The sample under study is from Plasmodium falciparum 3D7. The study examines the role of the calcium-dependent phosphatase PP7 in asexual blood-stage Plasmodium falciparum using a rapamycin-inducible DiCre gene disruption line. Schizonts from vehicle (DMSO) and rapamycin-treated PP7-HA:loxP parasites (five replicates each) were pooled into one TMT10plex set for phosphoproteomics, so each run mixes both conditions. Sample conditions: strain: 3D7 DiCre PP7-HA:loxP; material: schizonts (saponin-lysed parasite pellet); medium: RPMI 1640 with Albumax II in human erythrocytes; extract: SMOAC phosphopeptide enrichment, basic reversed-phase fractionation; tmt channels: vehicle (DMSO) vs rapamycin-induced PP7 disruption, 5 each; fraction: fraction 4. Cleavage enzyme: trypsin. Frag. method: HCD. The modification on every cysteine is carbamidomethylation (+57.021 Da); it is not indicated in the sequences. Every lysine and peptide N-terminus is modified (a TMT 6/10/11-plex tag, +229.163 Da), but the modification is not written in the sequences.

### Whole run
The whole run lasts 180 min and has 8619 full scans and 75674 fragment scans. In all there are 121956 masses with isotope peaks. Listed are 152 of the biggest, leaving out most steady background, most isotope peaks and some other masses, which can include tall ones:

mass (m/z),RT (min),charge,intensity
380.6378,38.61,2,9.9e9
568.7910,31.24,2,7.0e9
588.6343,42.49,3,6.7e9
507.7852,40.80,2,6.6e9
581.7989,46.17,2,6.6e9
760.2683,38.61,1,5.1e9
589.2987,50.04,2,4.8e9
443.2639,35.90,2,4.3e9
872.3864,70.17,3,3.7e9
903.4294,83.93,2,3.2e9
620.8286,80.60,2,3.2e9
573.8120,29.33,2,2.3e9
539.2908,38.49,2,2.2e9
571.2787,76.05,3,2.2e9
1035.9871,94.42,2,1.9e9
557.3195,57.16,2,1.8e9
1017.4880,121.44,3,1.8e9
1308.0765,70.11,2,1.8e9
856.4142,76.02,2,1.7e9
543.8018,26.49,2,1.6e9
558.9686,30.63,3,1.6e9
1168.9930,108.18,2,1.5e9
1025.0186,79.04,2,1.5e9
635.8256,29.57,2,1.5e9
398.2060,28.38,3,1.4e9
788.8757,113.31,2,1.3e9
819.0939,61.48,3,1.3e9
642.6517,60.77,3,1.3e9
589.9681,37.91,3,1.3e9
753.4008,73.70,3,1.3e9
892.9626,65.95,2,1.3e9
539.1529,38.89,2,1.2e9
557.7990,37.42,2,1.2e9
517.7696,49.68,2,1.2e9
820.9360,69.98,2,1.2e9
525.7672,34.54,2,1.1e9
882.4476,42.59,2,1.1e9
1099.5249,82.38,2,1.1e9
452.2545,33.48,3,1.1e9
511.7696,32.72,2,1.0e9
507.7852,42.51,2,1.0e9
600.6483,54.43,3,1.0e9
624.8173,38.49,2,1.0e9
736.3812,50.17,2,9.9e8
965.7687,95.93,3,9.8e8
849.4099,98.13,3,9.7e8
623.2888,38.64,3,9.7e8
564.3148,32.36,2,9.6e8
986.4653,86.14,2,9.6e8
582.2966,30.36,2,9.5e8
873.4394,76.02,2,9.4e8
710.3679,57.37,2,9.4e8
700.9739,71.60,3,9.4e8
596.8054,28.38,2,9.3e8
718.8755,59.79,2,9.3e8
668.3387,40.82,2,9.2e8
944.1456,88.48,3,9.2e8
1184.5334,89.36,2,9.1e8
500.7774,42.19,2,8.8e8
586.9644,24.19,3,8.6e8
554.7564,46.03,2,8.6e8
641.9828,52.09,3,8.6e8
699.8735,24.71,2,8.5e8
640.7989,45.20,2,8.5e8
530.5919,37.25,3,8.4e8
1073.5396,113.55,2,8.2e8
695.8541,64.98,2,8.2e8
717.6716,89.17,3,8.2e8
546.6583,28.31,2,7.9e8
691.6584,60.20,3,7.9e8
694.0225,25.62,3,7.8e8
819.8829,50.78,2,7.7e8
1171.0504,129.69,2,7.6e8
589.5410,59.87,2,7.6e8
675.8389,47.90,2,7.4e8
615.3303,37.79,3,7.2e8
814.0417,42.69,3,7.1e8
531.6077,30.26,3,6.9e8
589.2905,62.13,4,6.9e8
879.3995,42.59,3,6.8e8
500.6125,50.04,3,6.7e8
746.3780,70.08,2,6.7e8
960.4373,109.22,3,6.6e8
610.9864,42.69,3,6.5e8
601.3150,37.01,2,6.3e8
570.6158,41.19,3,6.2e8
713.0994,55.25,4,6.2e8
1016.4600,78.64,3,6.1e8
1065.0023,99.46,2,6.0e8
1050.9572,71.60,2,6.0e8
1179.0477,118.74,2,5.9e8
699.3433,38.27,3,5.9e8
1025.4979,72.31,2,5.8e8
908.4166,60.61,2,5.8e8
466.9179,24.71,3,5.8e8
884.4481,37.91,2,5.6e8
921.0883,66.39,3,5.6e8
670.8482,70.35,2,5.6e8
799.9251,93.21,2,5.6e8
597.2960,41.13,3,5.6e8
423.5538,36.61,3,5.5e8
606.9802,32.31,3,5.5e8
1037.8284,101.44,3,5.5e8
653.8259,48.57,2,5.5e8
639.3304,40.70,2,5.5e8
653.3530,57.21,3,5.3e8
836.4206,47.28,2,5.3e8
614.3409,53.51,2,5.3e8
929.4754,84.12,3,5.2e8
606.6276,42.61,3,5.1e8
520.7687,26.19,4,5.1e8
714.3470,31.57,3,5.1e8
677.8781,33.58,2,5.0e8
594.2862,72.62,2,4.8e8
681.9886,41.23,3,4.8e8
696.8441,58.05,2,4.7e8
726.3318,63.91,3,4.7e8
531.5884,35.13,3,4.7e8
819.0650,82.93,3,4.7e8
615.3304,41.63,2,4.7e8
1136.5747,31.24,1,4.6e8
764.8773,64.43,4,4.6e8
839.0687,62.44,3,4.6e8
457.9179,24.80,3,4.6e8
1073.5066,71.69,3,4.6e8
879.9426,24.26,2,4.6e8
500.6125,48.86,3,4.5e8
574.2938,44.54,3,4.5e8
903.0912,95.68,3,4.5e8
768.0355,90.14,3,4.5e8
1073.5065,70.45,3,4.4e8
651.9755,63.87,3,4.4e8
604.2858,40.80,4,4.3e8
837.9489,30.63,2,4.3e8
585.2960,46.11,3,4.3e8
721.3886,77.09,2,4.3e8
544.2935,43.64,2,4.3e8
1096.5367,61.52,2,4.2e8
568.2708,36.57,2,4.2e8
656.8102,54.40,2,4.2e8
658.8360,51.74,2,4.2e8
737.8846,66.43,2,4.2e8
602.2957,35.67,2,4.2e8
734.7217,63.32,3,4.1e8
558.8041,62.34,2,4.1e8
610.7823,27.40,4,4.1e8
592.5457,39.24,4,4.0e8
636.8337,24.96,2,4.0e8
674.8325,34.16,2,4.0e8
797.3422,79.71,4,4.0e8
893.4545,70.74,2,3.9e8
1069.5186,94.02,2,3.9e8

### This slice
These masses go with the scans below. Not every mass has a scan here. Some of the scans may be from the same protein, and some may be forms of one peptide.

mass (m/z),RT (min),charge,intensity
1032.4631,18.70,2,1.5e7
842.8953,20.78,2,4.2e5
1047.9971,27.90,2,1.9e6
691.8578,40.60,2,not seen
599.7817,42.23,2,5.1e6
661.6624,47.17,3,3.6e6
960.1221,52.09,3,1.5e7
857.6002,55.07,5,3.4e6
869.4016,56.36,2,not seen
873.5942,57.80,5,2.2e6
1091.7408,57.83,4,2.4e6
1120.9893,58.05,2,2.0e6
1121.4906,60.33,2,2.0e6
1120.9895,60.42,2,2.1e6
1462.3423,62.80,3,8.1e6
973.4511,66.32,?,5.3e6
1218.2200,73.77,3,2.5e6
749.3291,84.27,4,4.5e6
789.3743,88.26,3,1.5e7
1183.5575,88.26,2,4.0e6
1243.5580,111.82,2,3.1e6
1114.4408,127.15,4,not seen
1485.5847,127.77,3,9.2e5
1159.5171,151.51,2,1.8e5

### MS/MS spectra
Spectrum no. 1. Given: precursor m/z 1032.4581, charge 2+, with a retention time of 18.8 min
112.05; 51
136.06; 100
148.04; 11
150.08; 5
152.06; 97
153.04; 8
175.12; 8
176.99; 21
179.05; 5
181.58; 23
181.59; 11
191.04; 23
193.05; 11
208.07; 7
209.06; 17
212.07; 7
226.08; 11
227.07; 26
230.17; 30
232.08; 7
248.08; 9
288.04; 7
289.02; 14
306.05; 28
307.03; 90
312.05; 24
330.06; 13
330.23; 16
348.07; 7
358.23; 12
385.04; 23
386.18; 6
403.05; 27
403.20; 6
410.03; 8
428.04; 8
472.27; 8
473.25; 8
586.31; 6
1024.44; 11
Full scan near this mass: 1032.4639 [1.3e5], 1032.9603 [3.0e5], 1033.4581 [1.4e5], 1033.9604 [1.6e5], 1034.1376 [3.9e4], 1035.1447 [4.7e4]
Top candidate: QNNNNNNNYNNNNNR, probability 90%
Protein: Nucleoporin NUP313, putative (PF3D7_1446500, Q8IL08)
Fragment annotation: 175.12 -> y1, 230.17 -> whole tag, 330.23 -> a1, 358.23 -> b1, 386.18 -> y3-17, 403.20 -> y3, 472.27 -> b2, 586.31 -> b3

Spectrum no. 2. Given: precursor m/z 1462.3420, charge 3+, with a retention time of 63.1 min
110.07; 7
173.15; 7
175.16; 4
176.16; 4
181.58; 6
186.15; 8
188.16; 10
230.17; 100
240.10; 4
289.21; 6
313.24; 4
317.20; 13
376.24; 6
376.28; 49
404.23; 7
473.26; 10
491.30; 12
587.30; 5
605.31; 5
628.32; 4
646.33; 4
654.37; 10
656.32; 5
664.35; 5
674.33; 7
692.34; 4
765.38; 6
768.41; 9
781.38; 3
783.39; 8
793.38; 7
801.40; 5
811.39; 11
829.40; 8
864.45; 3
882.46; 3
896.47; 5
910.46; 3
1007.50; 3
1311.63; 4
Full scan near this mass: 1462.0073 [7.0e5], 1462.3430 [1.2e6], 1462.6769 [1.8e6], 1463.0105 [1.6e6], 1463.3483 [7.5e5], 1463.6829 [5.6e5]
Top candidate: SSSNSHVESNTFQNKEET(ph)EVNADSAEQQNYDK picked at isotope +1, probability 90%
Protein: Uncharacterized protein (PF3D7_1353100, Q8IDG9)
Fragment annotation: 110.07 -> imm(H), 230.17 -> whole tag, 289.21 -> a1, 317.20 -> b1, 376.24 -> a2, 376.28 -> y1, 404.23 -> b2, 473.26 -> b3-18, 491.30 -> y2, 587.30 -> b4-18, 605.31 -> b4, 654.37 -> y3, 656.32 -> y9^2, 664.35 -> a5, 674.33 -> b5-18, 692.34 -> b5, 768.41 -> y4, 801.40 -> a6, 811.39 -> b6-18, 829.40 -> b6, 896.47 -> y5, 910.46 -> b7-18, 1007.50 -> y6-17, 1311.63 -> y9

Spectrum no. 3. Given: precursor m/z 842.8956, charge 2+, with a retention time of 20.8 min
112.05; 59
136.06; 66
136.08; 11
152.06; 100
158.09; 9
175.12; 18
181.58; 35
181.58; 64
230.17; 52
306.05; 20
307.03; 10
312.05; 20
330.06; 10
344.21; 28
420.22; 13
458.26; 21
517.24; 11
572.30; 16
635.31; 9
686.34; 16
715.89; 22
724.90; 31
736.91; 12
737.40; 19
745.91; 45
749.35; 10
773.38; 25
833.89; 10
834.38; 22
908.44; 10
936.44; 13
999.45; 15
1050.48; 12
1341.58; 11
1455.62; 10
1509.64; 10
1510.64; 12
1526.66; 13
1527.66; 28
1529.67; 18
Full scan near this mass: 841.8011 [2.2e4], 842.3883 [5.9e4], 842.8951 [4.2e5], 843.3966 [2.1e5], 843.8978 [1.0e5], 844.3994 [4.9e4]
Top candidate: NNNNSYNTNSTGR, probability 99%
Protein: Nucleoporin NUP313, putative (PF3D7_1446500, Q8IL08)
Fragment annotation: 136.08 -> imm(Y), 158.09 -> y1-17, 175.12 -> y1, 230.17 -> whole tag, 344.21 -> b1, 420.22 -> y4, 458.26 -> b2, 517.24 -> y5-17, 572.30 -> b3, 635.31 -> y6, 686.34 -> b4, 749.35 -> y7, 773.38 -> b5, 833.89 -> prec-18^2, 834.38 -> prec-17^2, 908.44 -> a6, 936.44 -> b6, 999.45 -> y9, 1050.48 -> b7, 1341.58 -> y12

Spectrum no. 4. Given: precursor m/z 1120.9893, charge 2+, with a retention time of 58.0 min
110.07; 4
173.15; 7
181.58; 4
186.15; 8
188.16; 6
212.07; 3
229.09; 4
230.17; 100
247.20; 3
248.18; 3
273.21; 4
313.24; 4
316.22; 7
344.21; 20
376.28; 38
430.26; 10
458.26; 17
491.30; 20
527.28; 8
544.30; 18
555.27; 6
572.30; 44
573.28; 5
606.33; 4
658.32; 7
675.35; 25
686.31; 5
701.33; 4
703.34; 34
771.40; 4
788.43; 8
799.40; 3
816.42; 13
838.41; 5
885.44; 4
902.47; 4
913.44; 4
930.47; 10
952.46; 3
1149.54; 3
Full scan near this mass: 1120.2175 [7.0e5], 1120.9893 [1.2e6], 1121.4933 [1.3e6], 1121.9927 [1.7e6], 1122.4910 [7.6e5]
Top candidate: NNNMINM(ox)NNYS(ph)DDK, probability 99%
Protein: Nucleoporin NUP313, putative (PF3D7_1446500, Q8IL08)
Fragment annotation: 229.09 -> NN internal, 230.17 -> whole tag, 316.22 -> a1, 344.21 -> b1, 376.28 -> y1, 430.26 -> a2, 458.26 -> b2, 491.30 -> y2, 544.30 -> a3, 555.27 -> b3-17, 572.30 -> b3, 606.33 -> y3, 675.35 -> y4-98, 686.31 -> b4-17, 703.34 -> b4, 788.43 -> a5, 799.40 -> b5-17, 816.42 -> b5, 838.41 -> y5-98, 902.47 -> a6, 913.44 -> b6-17, 930.47 -> b6, 952.46 -> y6-98

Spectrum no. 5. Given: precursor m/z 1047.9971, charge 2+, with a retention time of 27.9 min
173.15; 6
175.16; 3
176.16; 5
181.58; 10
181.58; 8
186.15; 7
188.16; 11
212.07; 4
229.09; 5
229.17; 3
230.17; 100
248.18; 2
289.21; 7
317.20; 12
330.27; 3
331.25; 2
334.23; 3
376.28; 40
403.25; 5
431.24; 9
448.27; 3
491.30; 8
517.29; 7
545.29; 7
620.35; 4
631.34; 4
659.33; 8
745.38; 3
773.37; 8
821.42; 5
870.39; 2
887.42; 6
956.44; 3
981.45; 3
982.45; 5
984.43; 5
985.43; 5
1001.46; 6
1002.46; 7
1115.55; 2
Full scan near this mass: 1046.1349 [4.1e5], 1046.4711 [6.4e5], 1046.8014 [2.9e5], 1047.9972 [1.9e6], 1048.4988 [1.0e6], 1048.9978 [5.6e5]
Top candidate: SNNNNNNLCSNEDK, probability 99%
Protein: MMS19-like protein, putative (PF3D7_0505000, C0H4C6)
Fragment annotation: 229.09 -> NN internal, 230.17 -> whole tag, 289.21 -> a1, 317.20 -> b1, 376.28 -> y1, 403.25 -> a2, 431.24 -> b2, 491.30 -> y2, 517.29 -> a3, 545.29 -> b3, 620.35 -> y3, 631.34 -> a4, 659.33 -> b4, 745.38 -> a5, 773.37 -> b5, 821.42 -> y5, 870.39 -> b6-17, 887.42 -> b6, 981.45 -> y6, 984.43 -> b7-17, 985.43 -> b7-17+i, 1001.46 -> b7, 1002.46 -> b7+i

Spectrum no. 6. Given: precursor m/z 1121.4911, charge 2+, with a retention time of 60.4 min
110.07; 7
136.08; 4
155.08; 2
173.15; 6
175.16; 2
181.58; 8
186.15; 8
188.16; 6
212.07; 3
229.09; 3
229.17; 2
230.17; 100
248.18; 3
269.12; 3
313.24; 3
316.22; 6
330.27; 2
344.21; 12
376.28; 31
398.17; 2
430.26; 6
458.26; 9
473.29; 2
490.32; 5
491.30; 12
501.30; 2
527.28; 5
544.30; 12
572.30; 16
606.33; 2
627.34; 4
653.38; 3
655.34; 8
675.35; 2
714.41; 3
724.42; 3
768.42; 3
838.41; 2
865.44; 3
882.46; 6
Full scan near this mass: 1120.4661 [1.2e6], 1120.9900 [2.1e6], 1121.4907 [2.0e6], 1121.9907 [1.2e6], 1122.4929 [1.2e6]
Top candidate: NNNMINM(ox)NNYS(ph)DDK picked at isotope +1, probability 75%
Protein: Nucleoporin NUP313, putative (PF3D7_1446500, Q8IL08), if the peptide is right
Fragment annotation: 136.08 -> imm(Y), 230.17 -> whole tag, 316.22 -> a1, 344.21 -> b1, 376.28 -> y1, 430.26 -> a2, 458.26 -> b2, 473.29 -> y2-18, 491.30 -> y2, 544.30 -> a3, 572.30 -> b3, 606.33 -> y3, 675.35 -> y4-98, 838.41 -> y5-98

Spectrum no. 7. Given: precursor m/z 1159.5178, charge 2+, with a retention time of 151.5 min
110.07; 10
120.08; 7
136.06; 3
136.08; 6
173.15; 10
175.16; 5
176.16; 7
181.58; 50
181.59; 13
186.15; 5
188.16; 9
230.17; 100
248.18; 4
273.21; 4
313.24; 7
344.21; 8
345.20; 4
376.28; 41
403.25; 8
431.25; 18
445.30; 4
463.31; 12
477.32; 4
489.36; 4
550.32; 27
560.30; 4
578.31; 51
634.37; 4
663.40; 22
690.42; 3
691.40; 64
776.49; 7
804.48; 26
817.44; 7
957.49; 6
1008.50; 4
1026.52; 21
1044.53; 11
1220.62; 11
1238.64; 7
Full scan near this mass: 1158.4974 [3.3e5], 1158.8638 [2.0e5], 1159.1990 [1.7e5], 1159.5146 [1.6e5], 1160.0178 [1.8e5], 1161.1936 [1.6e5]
Top candidate: GGSFLLPPS(ph)S(ph)AS(ph)NGNSK, probability 90%
Protein: Nucleoporin NUP313, putative (PF3D7_1446500, Q8IL08)
Fragment annotation: 120.08 -> imm(F), 230.17 -> whole tag, 344.21 -> b2, 376.28 -> y1, 403.25 -> a3, 431.25 -> b3, 445.30 -> y2-18, 463.31 -> y2, 550.32 -> a4, 560.30 -> b4-18, 578.31 -> b4, 634.37 -> y4, 663.40 -> a5, 691.40 -> b5, 776.49 -> a6, 804.48 -> b6, 817.44 -> y6-98

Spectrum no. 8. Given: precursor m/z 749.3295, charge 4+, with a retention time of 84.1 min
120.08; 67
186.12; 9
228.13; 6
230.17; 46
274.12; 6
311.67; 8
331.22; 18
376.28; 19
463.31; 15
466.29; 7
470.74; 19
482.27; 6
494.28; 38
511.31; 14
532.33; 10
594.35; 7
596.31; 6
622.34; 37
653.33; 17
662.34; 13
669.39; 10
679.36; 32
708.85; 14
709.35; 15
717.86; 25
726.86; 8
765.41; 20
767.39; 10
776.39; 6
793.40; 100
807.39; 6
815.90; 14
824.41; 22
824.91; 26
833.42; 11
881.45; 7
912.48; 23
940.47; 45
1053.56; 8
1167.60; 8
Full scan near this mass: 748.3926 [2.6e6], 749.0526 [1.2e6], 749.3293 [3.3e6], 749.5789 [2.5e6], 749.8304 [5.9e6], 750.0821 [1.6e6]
Top candidate: TYQGNFLNVENNNS(ph)S(ph)RHS(ph)SK, probability 85%
Protein: Nucleoporin NUP313, putative (PF3D7_1446500, Q8IL08)
Fragment annotation: 120.08 -> imm(F), 228.13 -> LN internal, 230.17 -> whole tag, 331.22 -> b1, 376.28 -> y1, 463.31 -> y2, 466.29 -> a2, 494.28 -> b2, 532.33 -> y3-98, 594.35 -> a3, 622.34 -> b3, 662.34 -> b4-17, 669.39 -> y4-98, 679.36 -> b4, 765.41 -> a5, 793.40 -> b5, 912.48 -> a6, 940.47 -> b6, 1053.56 -> b7, 1167.60 -> b8

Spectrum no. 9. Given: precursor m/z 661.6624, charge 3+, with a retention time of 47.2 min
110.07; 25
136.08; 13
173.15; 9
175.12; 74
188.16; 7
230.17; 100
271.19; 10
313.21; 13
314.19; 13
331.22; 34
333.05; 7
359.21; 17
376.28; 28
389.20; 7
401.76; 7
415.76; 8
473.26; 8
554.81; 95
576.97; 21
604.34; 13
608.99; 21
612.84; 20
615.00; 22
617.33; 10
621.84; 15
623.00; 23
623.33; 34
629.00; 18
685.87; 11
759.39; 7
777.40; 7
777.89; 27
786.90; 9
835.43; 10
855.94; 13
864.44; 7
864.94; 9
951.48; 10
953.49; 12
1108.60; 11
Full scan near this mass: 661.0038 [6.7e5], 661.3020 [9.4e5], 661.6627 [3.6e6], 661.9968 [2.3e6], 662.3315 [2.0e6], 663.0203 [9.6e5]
Top candidate: ENKYDVYS(ph)DRR, probability 99%
Protein: Nucleoporin NUP313, putative (PF3D7_1446500, Q8IL08)
Fragment annotation: 136.08 -> imm(Y), 175.12 -> y1, 230.17 -> whole tag, 313.21 -> y2-18, 314.19 -> y2-17, 331.22 -> y2, 359.21 -> b1, 389.20 -> y6-98^2, 415.76 -> b3^2, 473.26 -> b2, 554.81 -> b5^2, 604.34 -> b6^2, 629.00 -> prec-98^3, 685.87 -> b7^2, 777.40 -> y6-98, 777.89 -> b9-98^2, 1108.60 -> b5

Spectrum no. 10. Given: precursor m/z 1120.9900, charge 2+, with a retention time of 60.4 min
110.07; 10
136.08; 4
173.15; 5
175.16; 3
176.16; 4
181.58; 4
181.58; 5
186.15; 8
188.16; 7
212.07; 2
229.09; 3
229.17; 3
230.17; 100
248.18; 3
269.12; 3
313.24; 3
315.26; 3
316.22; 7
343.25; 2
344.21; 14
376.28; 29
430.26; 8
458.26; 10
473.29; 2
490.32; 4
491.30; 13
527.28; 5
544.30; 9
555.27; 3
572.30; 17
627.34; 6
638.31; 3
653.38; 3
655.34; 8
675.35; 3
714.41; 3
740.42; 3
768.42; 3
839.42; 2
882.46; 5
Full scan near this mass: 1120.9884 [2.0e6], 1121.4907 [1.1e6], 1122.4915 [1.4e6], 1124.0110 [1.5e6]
The same precursor as scan 4, but 2 min later. A modification may sit on another residue here, which would move the fragments between the two sites. Recurring here: scan 4's b1, b2, b3, y1 and y2.
Top candidate: NNNM(ox)INMNNYS(ph)DDK, probability 70%; or NNNMINM(ox)NNY(ph)SDDK, probability 10%; or NNNM(ox)INMNNY(ph)SDDK, probability 5%
Positional isomers that this scan does not fully resolve.
Protein: Nucleoporin NUP313, putative (PF3D7_1446500, Q8IL08)
Fragment annotation (first sequence): 136.08 -> imm(Y), 230.17 -> whole tag, 316.22 -> a1, 344.21 -> b1, 376.28 -> y1, 430.26 -> a2, 458.26 -> b2, 473.29 -> y2-18, 491.30 -> y2, 544.30 -> a3, 555.27 -> b3-17, 572.30 -> b3, 655.34 -> b4-64, 675.35 -> y4-98, 768.42 -> b5-64, 882.46 -> b6-64

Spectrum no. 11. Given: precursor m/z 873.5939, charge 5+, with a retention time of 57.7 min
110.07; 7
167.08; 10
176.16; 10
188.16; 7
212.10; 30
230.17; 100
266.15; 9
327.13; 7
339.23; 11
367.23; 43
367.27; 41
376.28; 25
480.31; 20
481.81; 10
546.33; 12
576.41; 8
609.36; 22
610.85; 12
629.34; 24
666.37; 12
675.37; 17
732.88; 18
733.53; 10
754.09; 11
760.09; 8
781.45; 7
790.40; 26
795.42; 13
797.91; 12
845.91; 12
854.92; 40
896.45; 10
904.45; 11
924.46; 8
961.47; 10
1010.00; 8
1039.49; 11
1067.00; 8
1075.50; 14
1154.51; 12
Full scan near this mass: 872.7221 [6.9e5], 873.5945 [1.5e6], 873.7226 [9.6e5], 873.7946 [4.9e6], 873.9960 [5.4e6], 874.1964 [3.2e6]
Top candidate: HLEGEEDDT(ph)KNT(ph)ENDPNVEDDEEENDKK, probability 99%
Protein: Nucleoporin NUP313, putative (PF3D7_1446500, Q8IL08)
Fragment annotation: 110.07 -> imm(H), 212.10 -> PN internal, 230.17 -> whole tag, 327.13 -> NDP internal, 339.23 -> a1, 367.23 -> b1, 367.27 -> y2^2, 376.28 -> y1, 480.31 -> b2, 481.81 -> y4^2, 546.33 -> y5^2, 609.36 -> b3, 610.85 -> y6^2, 666.37 -> b4, 675.37 -> y7^2, 732.88 -> y8^2, 733.53 -> y2, 790.40 -> y9^2, 795.42 -> b5, 797.91 -> b10-98^2, 845.91 -> y10-18^2, 854.92 -> y10^2, 904.45 -> y11^2, 924.46 -> b6, 961.47 -> y12^2, 1010.00 -> y13^2, 1039.49 -> b7, 1154.51 -> b8

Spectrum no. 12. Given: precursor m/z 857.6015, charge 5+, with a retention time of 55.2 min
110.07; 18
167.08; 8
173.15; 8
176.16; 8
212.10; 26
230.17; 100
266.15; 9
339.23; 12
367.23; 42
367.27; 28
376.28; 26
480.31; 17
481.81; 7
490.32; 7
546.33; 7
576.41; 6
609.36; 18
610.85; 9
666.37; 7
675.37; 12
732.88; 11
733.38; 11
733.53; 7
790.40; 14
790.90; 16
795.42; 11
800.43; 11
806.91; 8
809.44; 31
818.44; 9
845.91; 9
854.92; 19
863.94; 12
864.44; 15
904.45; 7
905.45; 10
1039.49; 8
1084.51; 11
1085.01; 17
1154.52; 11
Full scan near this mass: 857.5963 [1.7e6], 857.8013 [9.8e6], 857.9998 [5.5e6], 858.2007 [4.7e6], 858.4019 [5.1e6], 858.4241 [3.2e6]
Relative to scan 11, the neutral mass is about 79.96 Da lighter. Shared peaks include scan 11's y4^2, y5^2, y6^2, y7^2, y8^2, y9^2, y10^2 and y11^2.
Top candidate: HLEGEEDDTKNT(ph)ENDPNVEDDEEENDKK, probability 95%
Protein: Nucleoporin NUP313, putative (PF3D7_1446500, Q8IL08)
Fragment annotation: 110.07 -> imm(H), 212.10 -> PN internal, 230.17 -> whole tag, 339.23 -> a1, 367.23 -> b1, 367.27 -> y2^2, 376.28 -> y1, 480.31 -> b2, 481.81 -> y4^2, 546.33 -> y5^2, 609.36 -> b3, 610.85 -> y6^2, 666.37 -> b4, 675.37 -> y7^2, 732.88 -> y8^2, 733.38 -> y8^2+i, 733.53 -> y2, 790.40 -> y9^2, 790.90 -> y9^2+i, 795.42 -> b5, 806.91 -> b10^2, 845.91 -> y10-18^2, 854.92 -> y10^2, 863.94 -> b11^2, 864.44 -> b11^2+i, 904.45 -> y11^2, 905.45 -> b12-98^2, 1039.49 -> b7, 1084.51 -> b15-98^2, 1085.01 -> b15-98^2+i, 1154.52 -> b8

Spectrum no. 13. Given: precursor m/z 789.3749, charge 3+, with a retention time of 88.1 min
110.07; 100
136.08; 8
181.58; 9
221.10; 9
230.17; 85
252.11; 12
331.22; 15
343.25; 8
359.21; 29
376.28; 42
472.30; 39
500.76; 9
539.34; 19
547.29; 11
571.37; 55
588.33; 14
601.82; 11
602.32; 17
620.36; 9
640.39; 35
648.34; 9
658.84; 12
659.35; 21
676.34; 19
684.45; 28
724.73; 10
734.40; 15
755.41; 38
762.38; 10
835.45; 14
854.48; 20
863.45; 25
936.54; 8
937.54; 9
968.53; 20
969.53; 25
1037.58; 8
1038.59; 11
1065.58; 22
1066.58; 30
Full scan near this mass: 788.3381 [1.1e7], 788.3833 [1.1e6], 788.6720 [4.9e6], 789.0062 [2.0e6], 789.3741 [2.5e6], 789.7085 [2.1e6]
Top candidate: ELVIS(ph)S(ph)NEHNVDTYK, probability 99%
Protein: MMS19-like protein, putative (PF3D7_0505000, C0H4C6)
Fragment annotation: 110.07 -> imm(H), 136.08 -> imm(Y), 230.17 -> whole tag, 252.11 -> HN internal, 331.22 -> a1, 359.21 -> b1, 376.28 -> y1, 472.30 -> b2, 539.34 -> y2, 571.37 -> b3, 640.39 -> y3, 684.45 -> b4, 755.41 -> y4, 854.48 -> y5, 968.53 -> y6

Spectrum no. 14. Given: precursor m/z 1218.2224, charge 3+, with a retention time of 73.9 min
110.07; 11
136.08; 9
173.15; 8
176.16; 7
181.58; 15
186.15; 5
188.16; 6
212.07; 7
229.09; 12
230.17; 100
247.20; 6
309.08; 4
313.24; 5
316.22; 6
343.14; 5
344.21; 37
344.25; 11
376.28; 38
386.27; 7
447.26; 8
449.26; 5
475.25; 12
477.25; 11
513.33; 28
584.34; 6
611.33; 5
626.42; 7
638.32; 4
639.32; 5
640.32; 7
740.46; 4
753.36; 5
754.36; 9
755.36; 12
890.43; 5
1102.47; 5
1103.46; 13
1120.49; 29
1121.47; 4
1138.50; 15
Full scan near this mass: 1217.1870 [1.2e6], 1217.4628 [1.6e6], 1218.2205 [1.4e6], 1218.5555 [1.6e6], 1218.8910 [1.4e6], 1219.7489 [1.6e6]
Top candidate: NMYNLEHNHFHHNLY(ph)NS(ph)NNIMIHK, probability 70%; or NMY(ph)NLEHNHFHHNLY(ph)NSNNIMIHK, probability 10%; or NMY(ph)NLEHNHFHHNLYNS(ph)NNIMIHK, probability 10%
Positional isomers that this scan does not fully resolve.
Protein: MMS19-like protein, putative (PF3D7_0505000, C0H4C6)
Fragment annotation (first sequence): 110.07 -> imm(H), 136.08 -> imm(Y), 230.17 -> whole tag, 316.22 -> a1, 344.21 -> b1, 376.28 -> y1, 447.26 -> a2, 475.25 -> b2, 513.33 -> y2, 626.42 -> y3, 638.32 -> b3

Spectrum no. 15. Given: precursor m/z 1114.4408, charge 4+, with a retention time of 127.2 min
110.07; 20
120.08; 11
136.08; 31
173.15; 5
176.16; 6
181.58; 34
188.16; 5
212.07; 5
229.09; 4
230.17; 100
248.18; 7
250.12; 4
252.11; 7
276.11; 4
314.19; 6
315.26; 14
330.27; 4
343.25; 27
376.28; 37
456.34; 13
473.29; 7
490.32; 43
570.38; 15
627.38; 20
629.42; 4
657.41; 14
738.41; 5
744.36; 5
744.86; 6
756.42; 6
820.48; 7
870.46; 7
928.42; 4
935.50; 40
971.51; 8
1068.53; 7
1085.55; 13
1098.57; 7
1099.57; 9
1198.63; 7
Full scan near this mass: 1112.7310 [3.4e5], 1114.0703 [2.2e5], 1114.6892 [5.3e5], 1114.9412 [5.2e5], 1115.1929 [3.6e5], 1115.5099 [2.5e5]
Top candidate: IINSYDYS(ph)S(ph)HNS(ph)S(ph)DNEDNNNNYFINTNEHNK, probability 35%; or IINSYDYSS(ph)HNS(ph)S(ph)DNEDNNNNY(ph)FINTNEHNK, probability 15%; or IINSYDYS(ph)S(ph)HNSS(ph)DNEDNNNNY(ph)FINTNEHNK, probability 15%; or IINSYDYS(ph)S(ph)HNS(ph)SDNEDNNNNY(ph)FINTNEHNK, probability 15%
Positional isomers that this scan does not fully resolve.
Protein: MMS19-like protein, putative (PF3D7_0505000, C0H4C6), if the peptide is right
Fragment annotation (first sequence): 110.07 -> imm(H), 120.08 -> imm(F), 136.08 -> imm(Y), 229.09 -> NN internal, 230.17 -> whole tag, 252.11 -> HN internal, 314.19 -> y3^2, 315.26 -> a1, 343.25 -> b1, 376.28 -> y1, 456.34 -> b2, 473.29 -> y2-17, 490.32 -> y2, 570.38 -> b3, 627.38 -> y3, 629.42 -> a4, 657.41 -> b4, 738.41 -> y4-18, 756.42 -> y4, 820.48 -> b5, 870.46 -> y5, 935.50 -> b6, 971.51 -> y6, 1068.53 -> y7-17, 1085.55 -> y7, 1098.57 -> b7, 1099.57 -> b7+i, 1198.63 -> y8

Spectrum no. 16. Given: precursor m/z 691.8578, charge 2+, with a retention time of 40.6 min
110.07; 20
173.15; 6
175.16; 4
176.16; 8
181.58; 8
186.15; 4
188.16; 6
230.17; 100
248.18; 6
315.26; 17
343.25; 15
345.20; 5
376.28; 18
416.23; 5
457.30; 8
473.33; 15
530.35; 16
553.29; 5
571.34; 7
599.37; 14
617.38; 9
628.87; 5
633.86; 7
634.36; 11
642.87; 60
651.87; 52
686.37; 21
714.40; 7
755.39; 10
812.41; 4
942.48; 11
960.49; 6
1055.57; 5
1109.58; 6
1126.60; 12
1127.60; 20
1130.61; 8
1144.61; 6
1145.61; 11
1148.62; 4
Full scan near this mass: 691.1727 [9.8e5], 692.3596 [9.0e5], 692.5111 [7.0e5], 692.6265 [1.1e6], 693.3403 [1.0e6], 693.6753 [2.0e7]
Top candidate: INNDS(ph)GPK, probability 99%
Protein: Nucleoporin NUP313, putative (PF3D7_1446500, Q8IL08)
Fragment annotation: 230.17 -> whole tag, 315.26 -> a1, 343.25 -> b1, 376.28 -> y1, 457.30 -> b2, 473.33 -> y2, 530.35 -> y3, 571.34 -> b3, 599.37 -> y4-98, 642.87 -> prec-98^2, 686.37 -> b4, 714.40 -> y5-98, 755.39 -> b5-98, 812.41 -> b6-98, 942.48 -> y7-98

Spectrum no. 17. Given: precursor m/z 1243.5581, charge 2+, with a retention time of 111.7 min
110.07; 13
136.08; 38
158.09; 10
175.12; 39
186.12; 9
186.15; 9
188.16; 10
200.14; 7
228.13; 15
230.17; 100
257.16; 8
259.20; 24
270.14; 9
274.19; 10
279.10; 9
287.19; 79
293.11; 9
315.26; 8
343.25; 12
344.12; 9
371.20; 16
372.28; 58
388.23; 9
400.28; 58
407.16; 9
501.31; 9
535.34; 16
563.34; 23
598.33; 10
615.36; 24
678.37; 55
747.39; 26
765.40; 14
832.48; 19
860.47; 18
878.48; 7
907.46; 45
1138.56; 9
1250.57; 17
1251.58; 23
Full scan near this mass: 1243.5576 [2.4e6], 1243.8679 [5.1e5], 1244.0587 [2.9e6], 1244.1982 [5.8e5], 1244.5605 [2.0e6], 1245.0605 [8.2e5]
Top candidate: GLYDSLY(ph)DNNDYENLNVR, probability 75%; or GLYDS(ph)LYDNNDYENLNVR, probability 20%
Positional isomers that this scan does not fully resolve.
Protein: Nucleoporin NUP313, putative (PF3D7_1446500, Q8IL08)
Fragment annotation (first sequence): 136.08 -> imm(Y), 158.09 -> y1-17, 175.12 -> y1, 200.14 -> NL-28 internal, 228.13 -> NL internal, 230.17 -> whole tag, 257.16 -> y2-17, 259.20 -> a1, 274.19 -> y2, 279.10 -> YD internal, 287.19 -> b1, 293.11 -> YE internal, 344.12 -> DNN internal, 371.20 -> y3-17, 372.28 -> a2, 388.23 -> y3, 400.28 -> b2, 407.16 -> YEN internal, 501.31 -> y4, 535.34 -> a3, 563.34 -> b3, 598.33 -> y5-17, 615.36 -> y5, 678.37 -> b4, 747.39 -> b5-18, 765.40 -> b5, 860.47 -> b6-18, 878.48 -> b6, 907.46 -> y7, 1250.57 -> y10, 1251.58 -> y10+i

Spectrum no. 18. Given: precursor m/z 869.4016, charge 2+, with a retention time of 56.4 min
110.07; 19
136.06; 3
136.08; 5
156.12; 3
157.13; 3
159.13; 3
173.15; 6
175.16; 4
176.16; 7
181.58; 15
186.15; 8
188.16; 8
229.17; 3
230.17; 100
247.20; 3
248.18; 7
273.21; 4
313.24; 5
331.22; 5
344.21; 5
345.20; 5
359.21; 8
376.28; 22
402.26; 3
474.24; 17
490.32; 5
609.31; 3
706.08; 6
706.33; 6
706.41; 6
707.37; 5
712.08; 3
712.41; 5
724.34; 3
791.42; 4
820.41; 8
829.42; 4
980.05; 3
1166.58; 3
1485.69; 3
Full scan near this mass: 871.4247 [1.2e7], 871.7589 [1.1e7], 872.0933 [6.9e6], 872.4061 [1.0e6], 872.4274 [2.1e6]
Top candidate: EDYS(ph)INGCNK, probability 99%
Protein: Nucleoporin NUP313, putative (PF3D7_1446500, Q8IL08)
Fragment annotation: 136.08 -> imm(Y), 230.17 -> whole tag, 331.22 -> a1, 359.21 -> b1, 376.28 -> y1, 474.24 -> b2, 490.32 -> y2, 609.31 -> a3, 706.33 -> b4-98, 707.37 -> y4, 820.41 -> prec-98^2, 1166.58 -> y8-98

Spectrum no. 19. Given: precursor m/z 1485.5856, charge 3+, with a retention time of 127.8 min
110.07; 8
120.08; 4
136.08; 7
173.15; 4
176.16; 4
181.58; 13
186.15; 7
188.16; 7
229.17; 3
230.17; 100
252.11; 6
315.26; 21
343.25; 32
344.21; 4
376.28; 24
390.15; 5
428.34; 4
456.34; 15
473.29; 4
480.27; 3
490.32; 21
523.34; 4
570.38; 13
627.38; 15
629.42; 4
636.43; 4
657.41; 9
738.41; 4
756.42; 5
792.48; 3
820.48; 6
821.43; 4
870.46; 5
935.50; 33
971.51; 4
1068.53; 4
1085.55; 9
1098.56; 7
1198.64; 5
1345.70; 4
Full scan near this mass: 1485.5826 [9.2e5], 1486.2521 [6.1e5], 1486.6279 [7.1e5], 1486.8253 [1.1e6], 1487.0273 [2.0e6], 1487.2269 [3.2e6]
Top candidate: IINSYDYS(ph)S(ph)HNS(ph)S(ph)DNEDNNNNYFINTNEHNK, probability 35%; or IINSYDYS(ph)S(ph)HNSS(ph)DNEDNNNNY(ph)FINTNEHNK, probability 10%; or IINSYDYS(ph)S(ph)HNS(ph)SDNEDNNNNY(ph)FINTNEHNK, probability 10%; or IINSYDYSS(ph)HNS(ph)S(ph)DNEDNNNNY(ph)FINTNEHNK, probability 10%
Positional isomers that this scan does not fully resolve.
Protein: MMS19-like protein, putative (PF3D7_0505000, C0H4C6), if the peptide is right
Fragment annotation (first sequence): 110.07 -> imm(H), 120.08 -> imm(F), 136.08 -> imm(Y), 230.17 -> whole tag, 252.11 -> HN internal, 315.26 -> a1, 343.25 -> b1, 376.28 -> y1, 428.34 -> a2, 456.34 -> b2, 473.29 -> y2-17, 490.32 -> y2, 570.38 -> b3, 627.38 -> y3, 629.42 -> a4, 657.41 -> b4, 738.41 -> y4-18, 756.42 -> y4, 792.48 -> a5, 820.48 -> b5, 870.46 -> y5, 935.50 -> b6, 971.51 -> y6, 1068.53 -> y7-17, 1085.55 -> y7, 1098.56 -> b7, 1198.64 -> y8, 1345.70 -> y9

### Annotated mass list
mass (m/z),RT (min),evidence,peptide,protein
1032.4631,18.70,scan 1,QNNNNNNNYNNNNNR,"Nucleoporin NUP313, putative (Q8IL08)"
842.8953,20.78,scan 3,NNNNSYNTNSTGR,"Nucleoporin NUP313, putative (Q8IL08)"
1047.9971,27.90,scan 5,SNNNNNNLCSNEDK,"MMS19-like protein, putative (C0H4C6)"
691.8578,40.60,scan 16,INNDS(ph)GPK,"Nucleoporin NUP313, putative (Q8IL08)"
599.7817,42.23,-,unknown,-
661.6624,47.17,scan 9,ENKYDVYS(ph)DRR,"Nucleoporin NUP313, putative (Q8IL08)"
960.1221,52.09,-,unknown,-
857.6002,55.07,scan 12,HLEGEEDDTKNT(ph)ENDPNVEDDEEENDKK,"Nucleoporin NUP313, putative (Q8IL08)"
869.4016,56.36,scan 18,EDYS(ph)INGCNK,"Nucleoporin NUP313, putative (Q8IL08)"
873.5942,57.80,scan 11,HLEGEEDDT(ph)KNT(ph)ENDPNVEDDEEENDKK,"Nucleoporin NUP313, putative (Q8IL08)"
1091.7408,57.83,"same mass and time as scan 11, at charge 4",HLEGEEDDT(ph)KNT(ph)ENDPNVEDDEEENDKK,"Nucleoporin NUP313, putative (Q8IL08)"
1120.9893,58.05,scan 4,NNNMINM(ox)NNYS(ph)DDK,"Nucleoporin NUP313, putative (Q8IL08)"
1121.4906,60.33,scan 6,NNNMINM(ox)NNYS(ph)DDK picked at isotope +1 (uncertain),"Nucleoporin NUP313, putative (Q8IL08), if the peptide is right"
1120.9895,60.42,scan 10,NNNM(ox)INMNNYS(ph)DDK (site uncertain),"Nucleoporin NUP313, putative (Q8IL08)"
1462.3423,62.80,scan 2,SSSNSHVESNTFQNKEET(ph)EVNADSAEQQNYDK picked at isotope +1,Uncharacterized protein (Q8IDG9)
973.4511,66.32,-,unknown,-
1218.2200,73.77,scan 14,NMYNLEHNHFHHNLY(ph)NS(ph)NNIMIHK (site uncertain),"MMS19-like protein, putative (C0H4C6)"
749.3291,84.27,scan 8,TYQGNFLNVENNNS(ph)S(ph)RHS(ph)SK,"Nucleoporin NUP313, putative (Q8IL08)"
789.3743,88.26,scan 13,ELVIS(ph)S(ph)NEHNVDTYK,"MMS19-like protein, putative (C0H4C6)"
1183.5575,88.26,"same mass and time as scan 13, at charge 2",ELVIS(ph)S(ph)NEHNVDTYK,"MMS19-like protein, putative (C0H4C6)"
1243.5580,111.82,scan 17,GLYDSLY(ph)DNNDYENLNVR (site uncertain),"Nucleoporin NUP313, putative (Q8IL08)"
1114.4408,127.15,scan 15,IINSYDYS(ph)S(ph)HNS(ph)S(ph)DNEDNNNNYFINTNEHNK (only a guess),"MMS19-like protein, putative (C0H4C6), if the peptide is right"
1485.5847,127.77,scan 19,IINSYDYS(ph)S(ph)HNS(ph)S(ph)DNEDNNNNYFINTNEHNK (only a guess),"MMS19-like protein, putative (C0H4C6), if the peptide is right"
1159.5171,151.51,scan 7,GGSFLLPPS(ph)S(ph)AS(ph)NGNSK,"Nucleoporin NUP313, putative (Q8IL08)"

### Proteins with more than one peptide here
- Scans 1, 3, 4, 7, 8, 9, 10, 11, 12, 16, 17 and 18: 10 peptides of Nucleoporin NUP313, putative (PF3D7_1446500, Q8IL08). These scans cover residues 163-190, 367-379, 875-882, 1774-1787, 1866-1883, 2148-2184, 2260-2270, 2479-2493 and 2745-2754 of its 3001 residues. Scan 6 may belong here too.
- Scans 5, 13 and 14: 3 peptides of MMS19-like protein, putative (PF3D7_0505000, C0H4C6). These scans cover residues 986-999, 1852-1875 and 2658-2672 of its 2975 residues. Scans 15 and 19 may belong here too.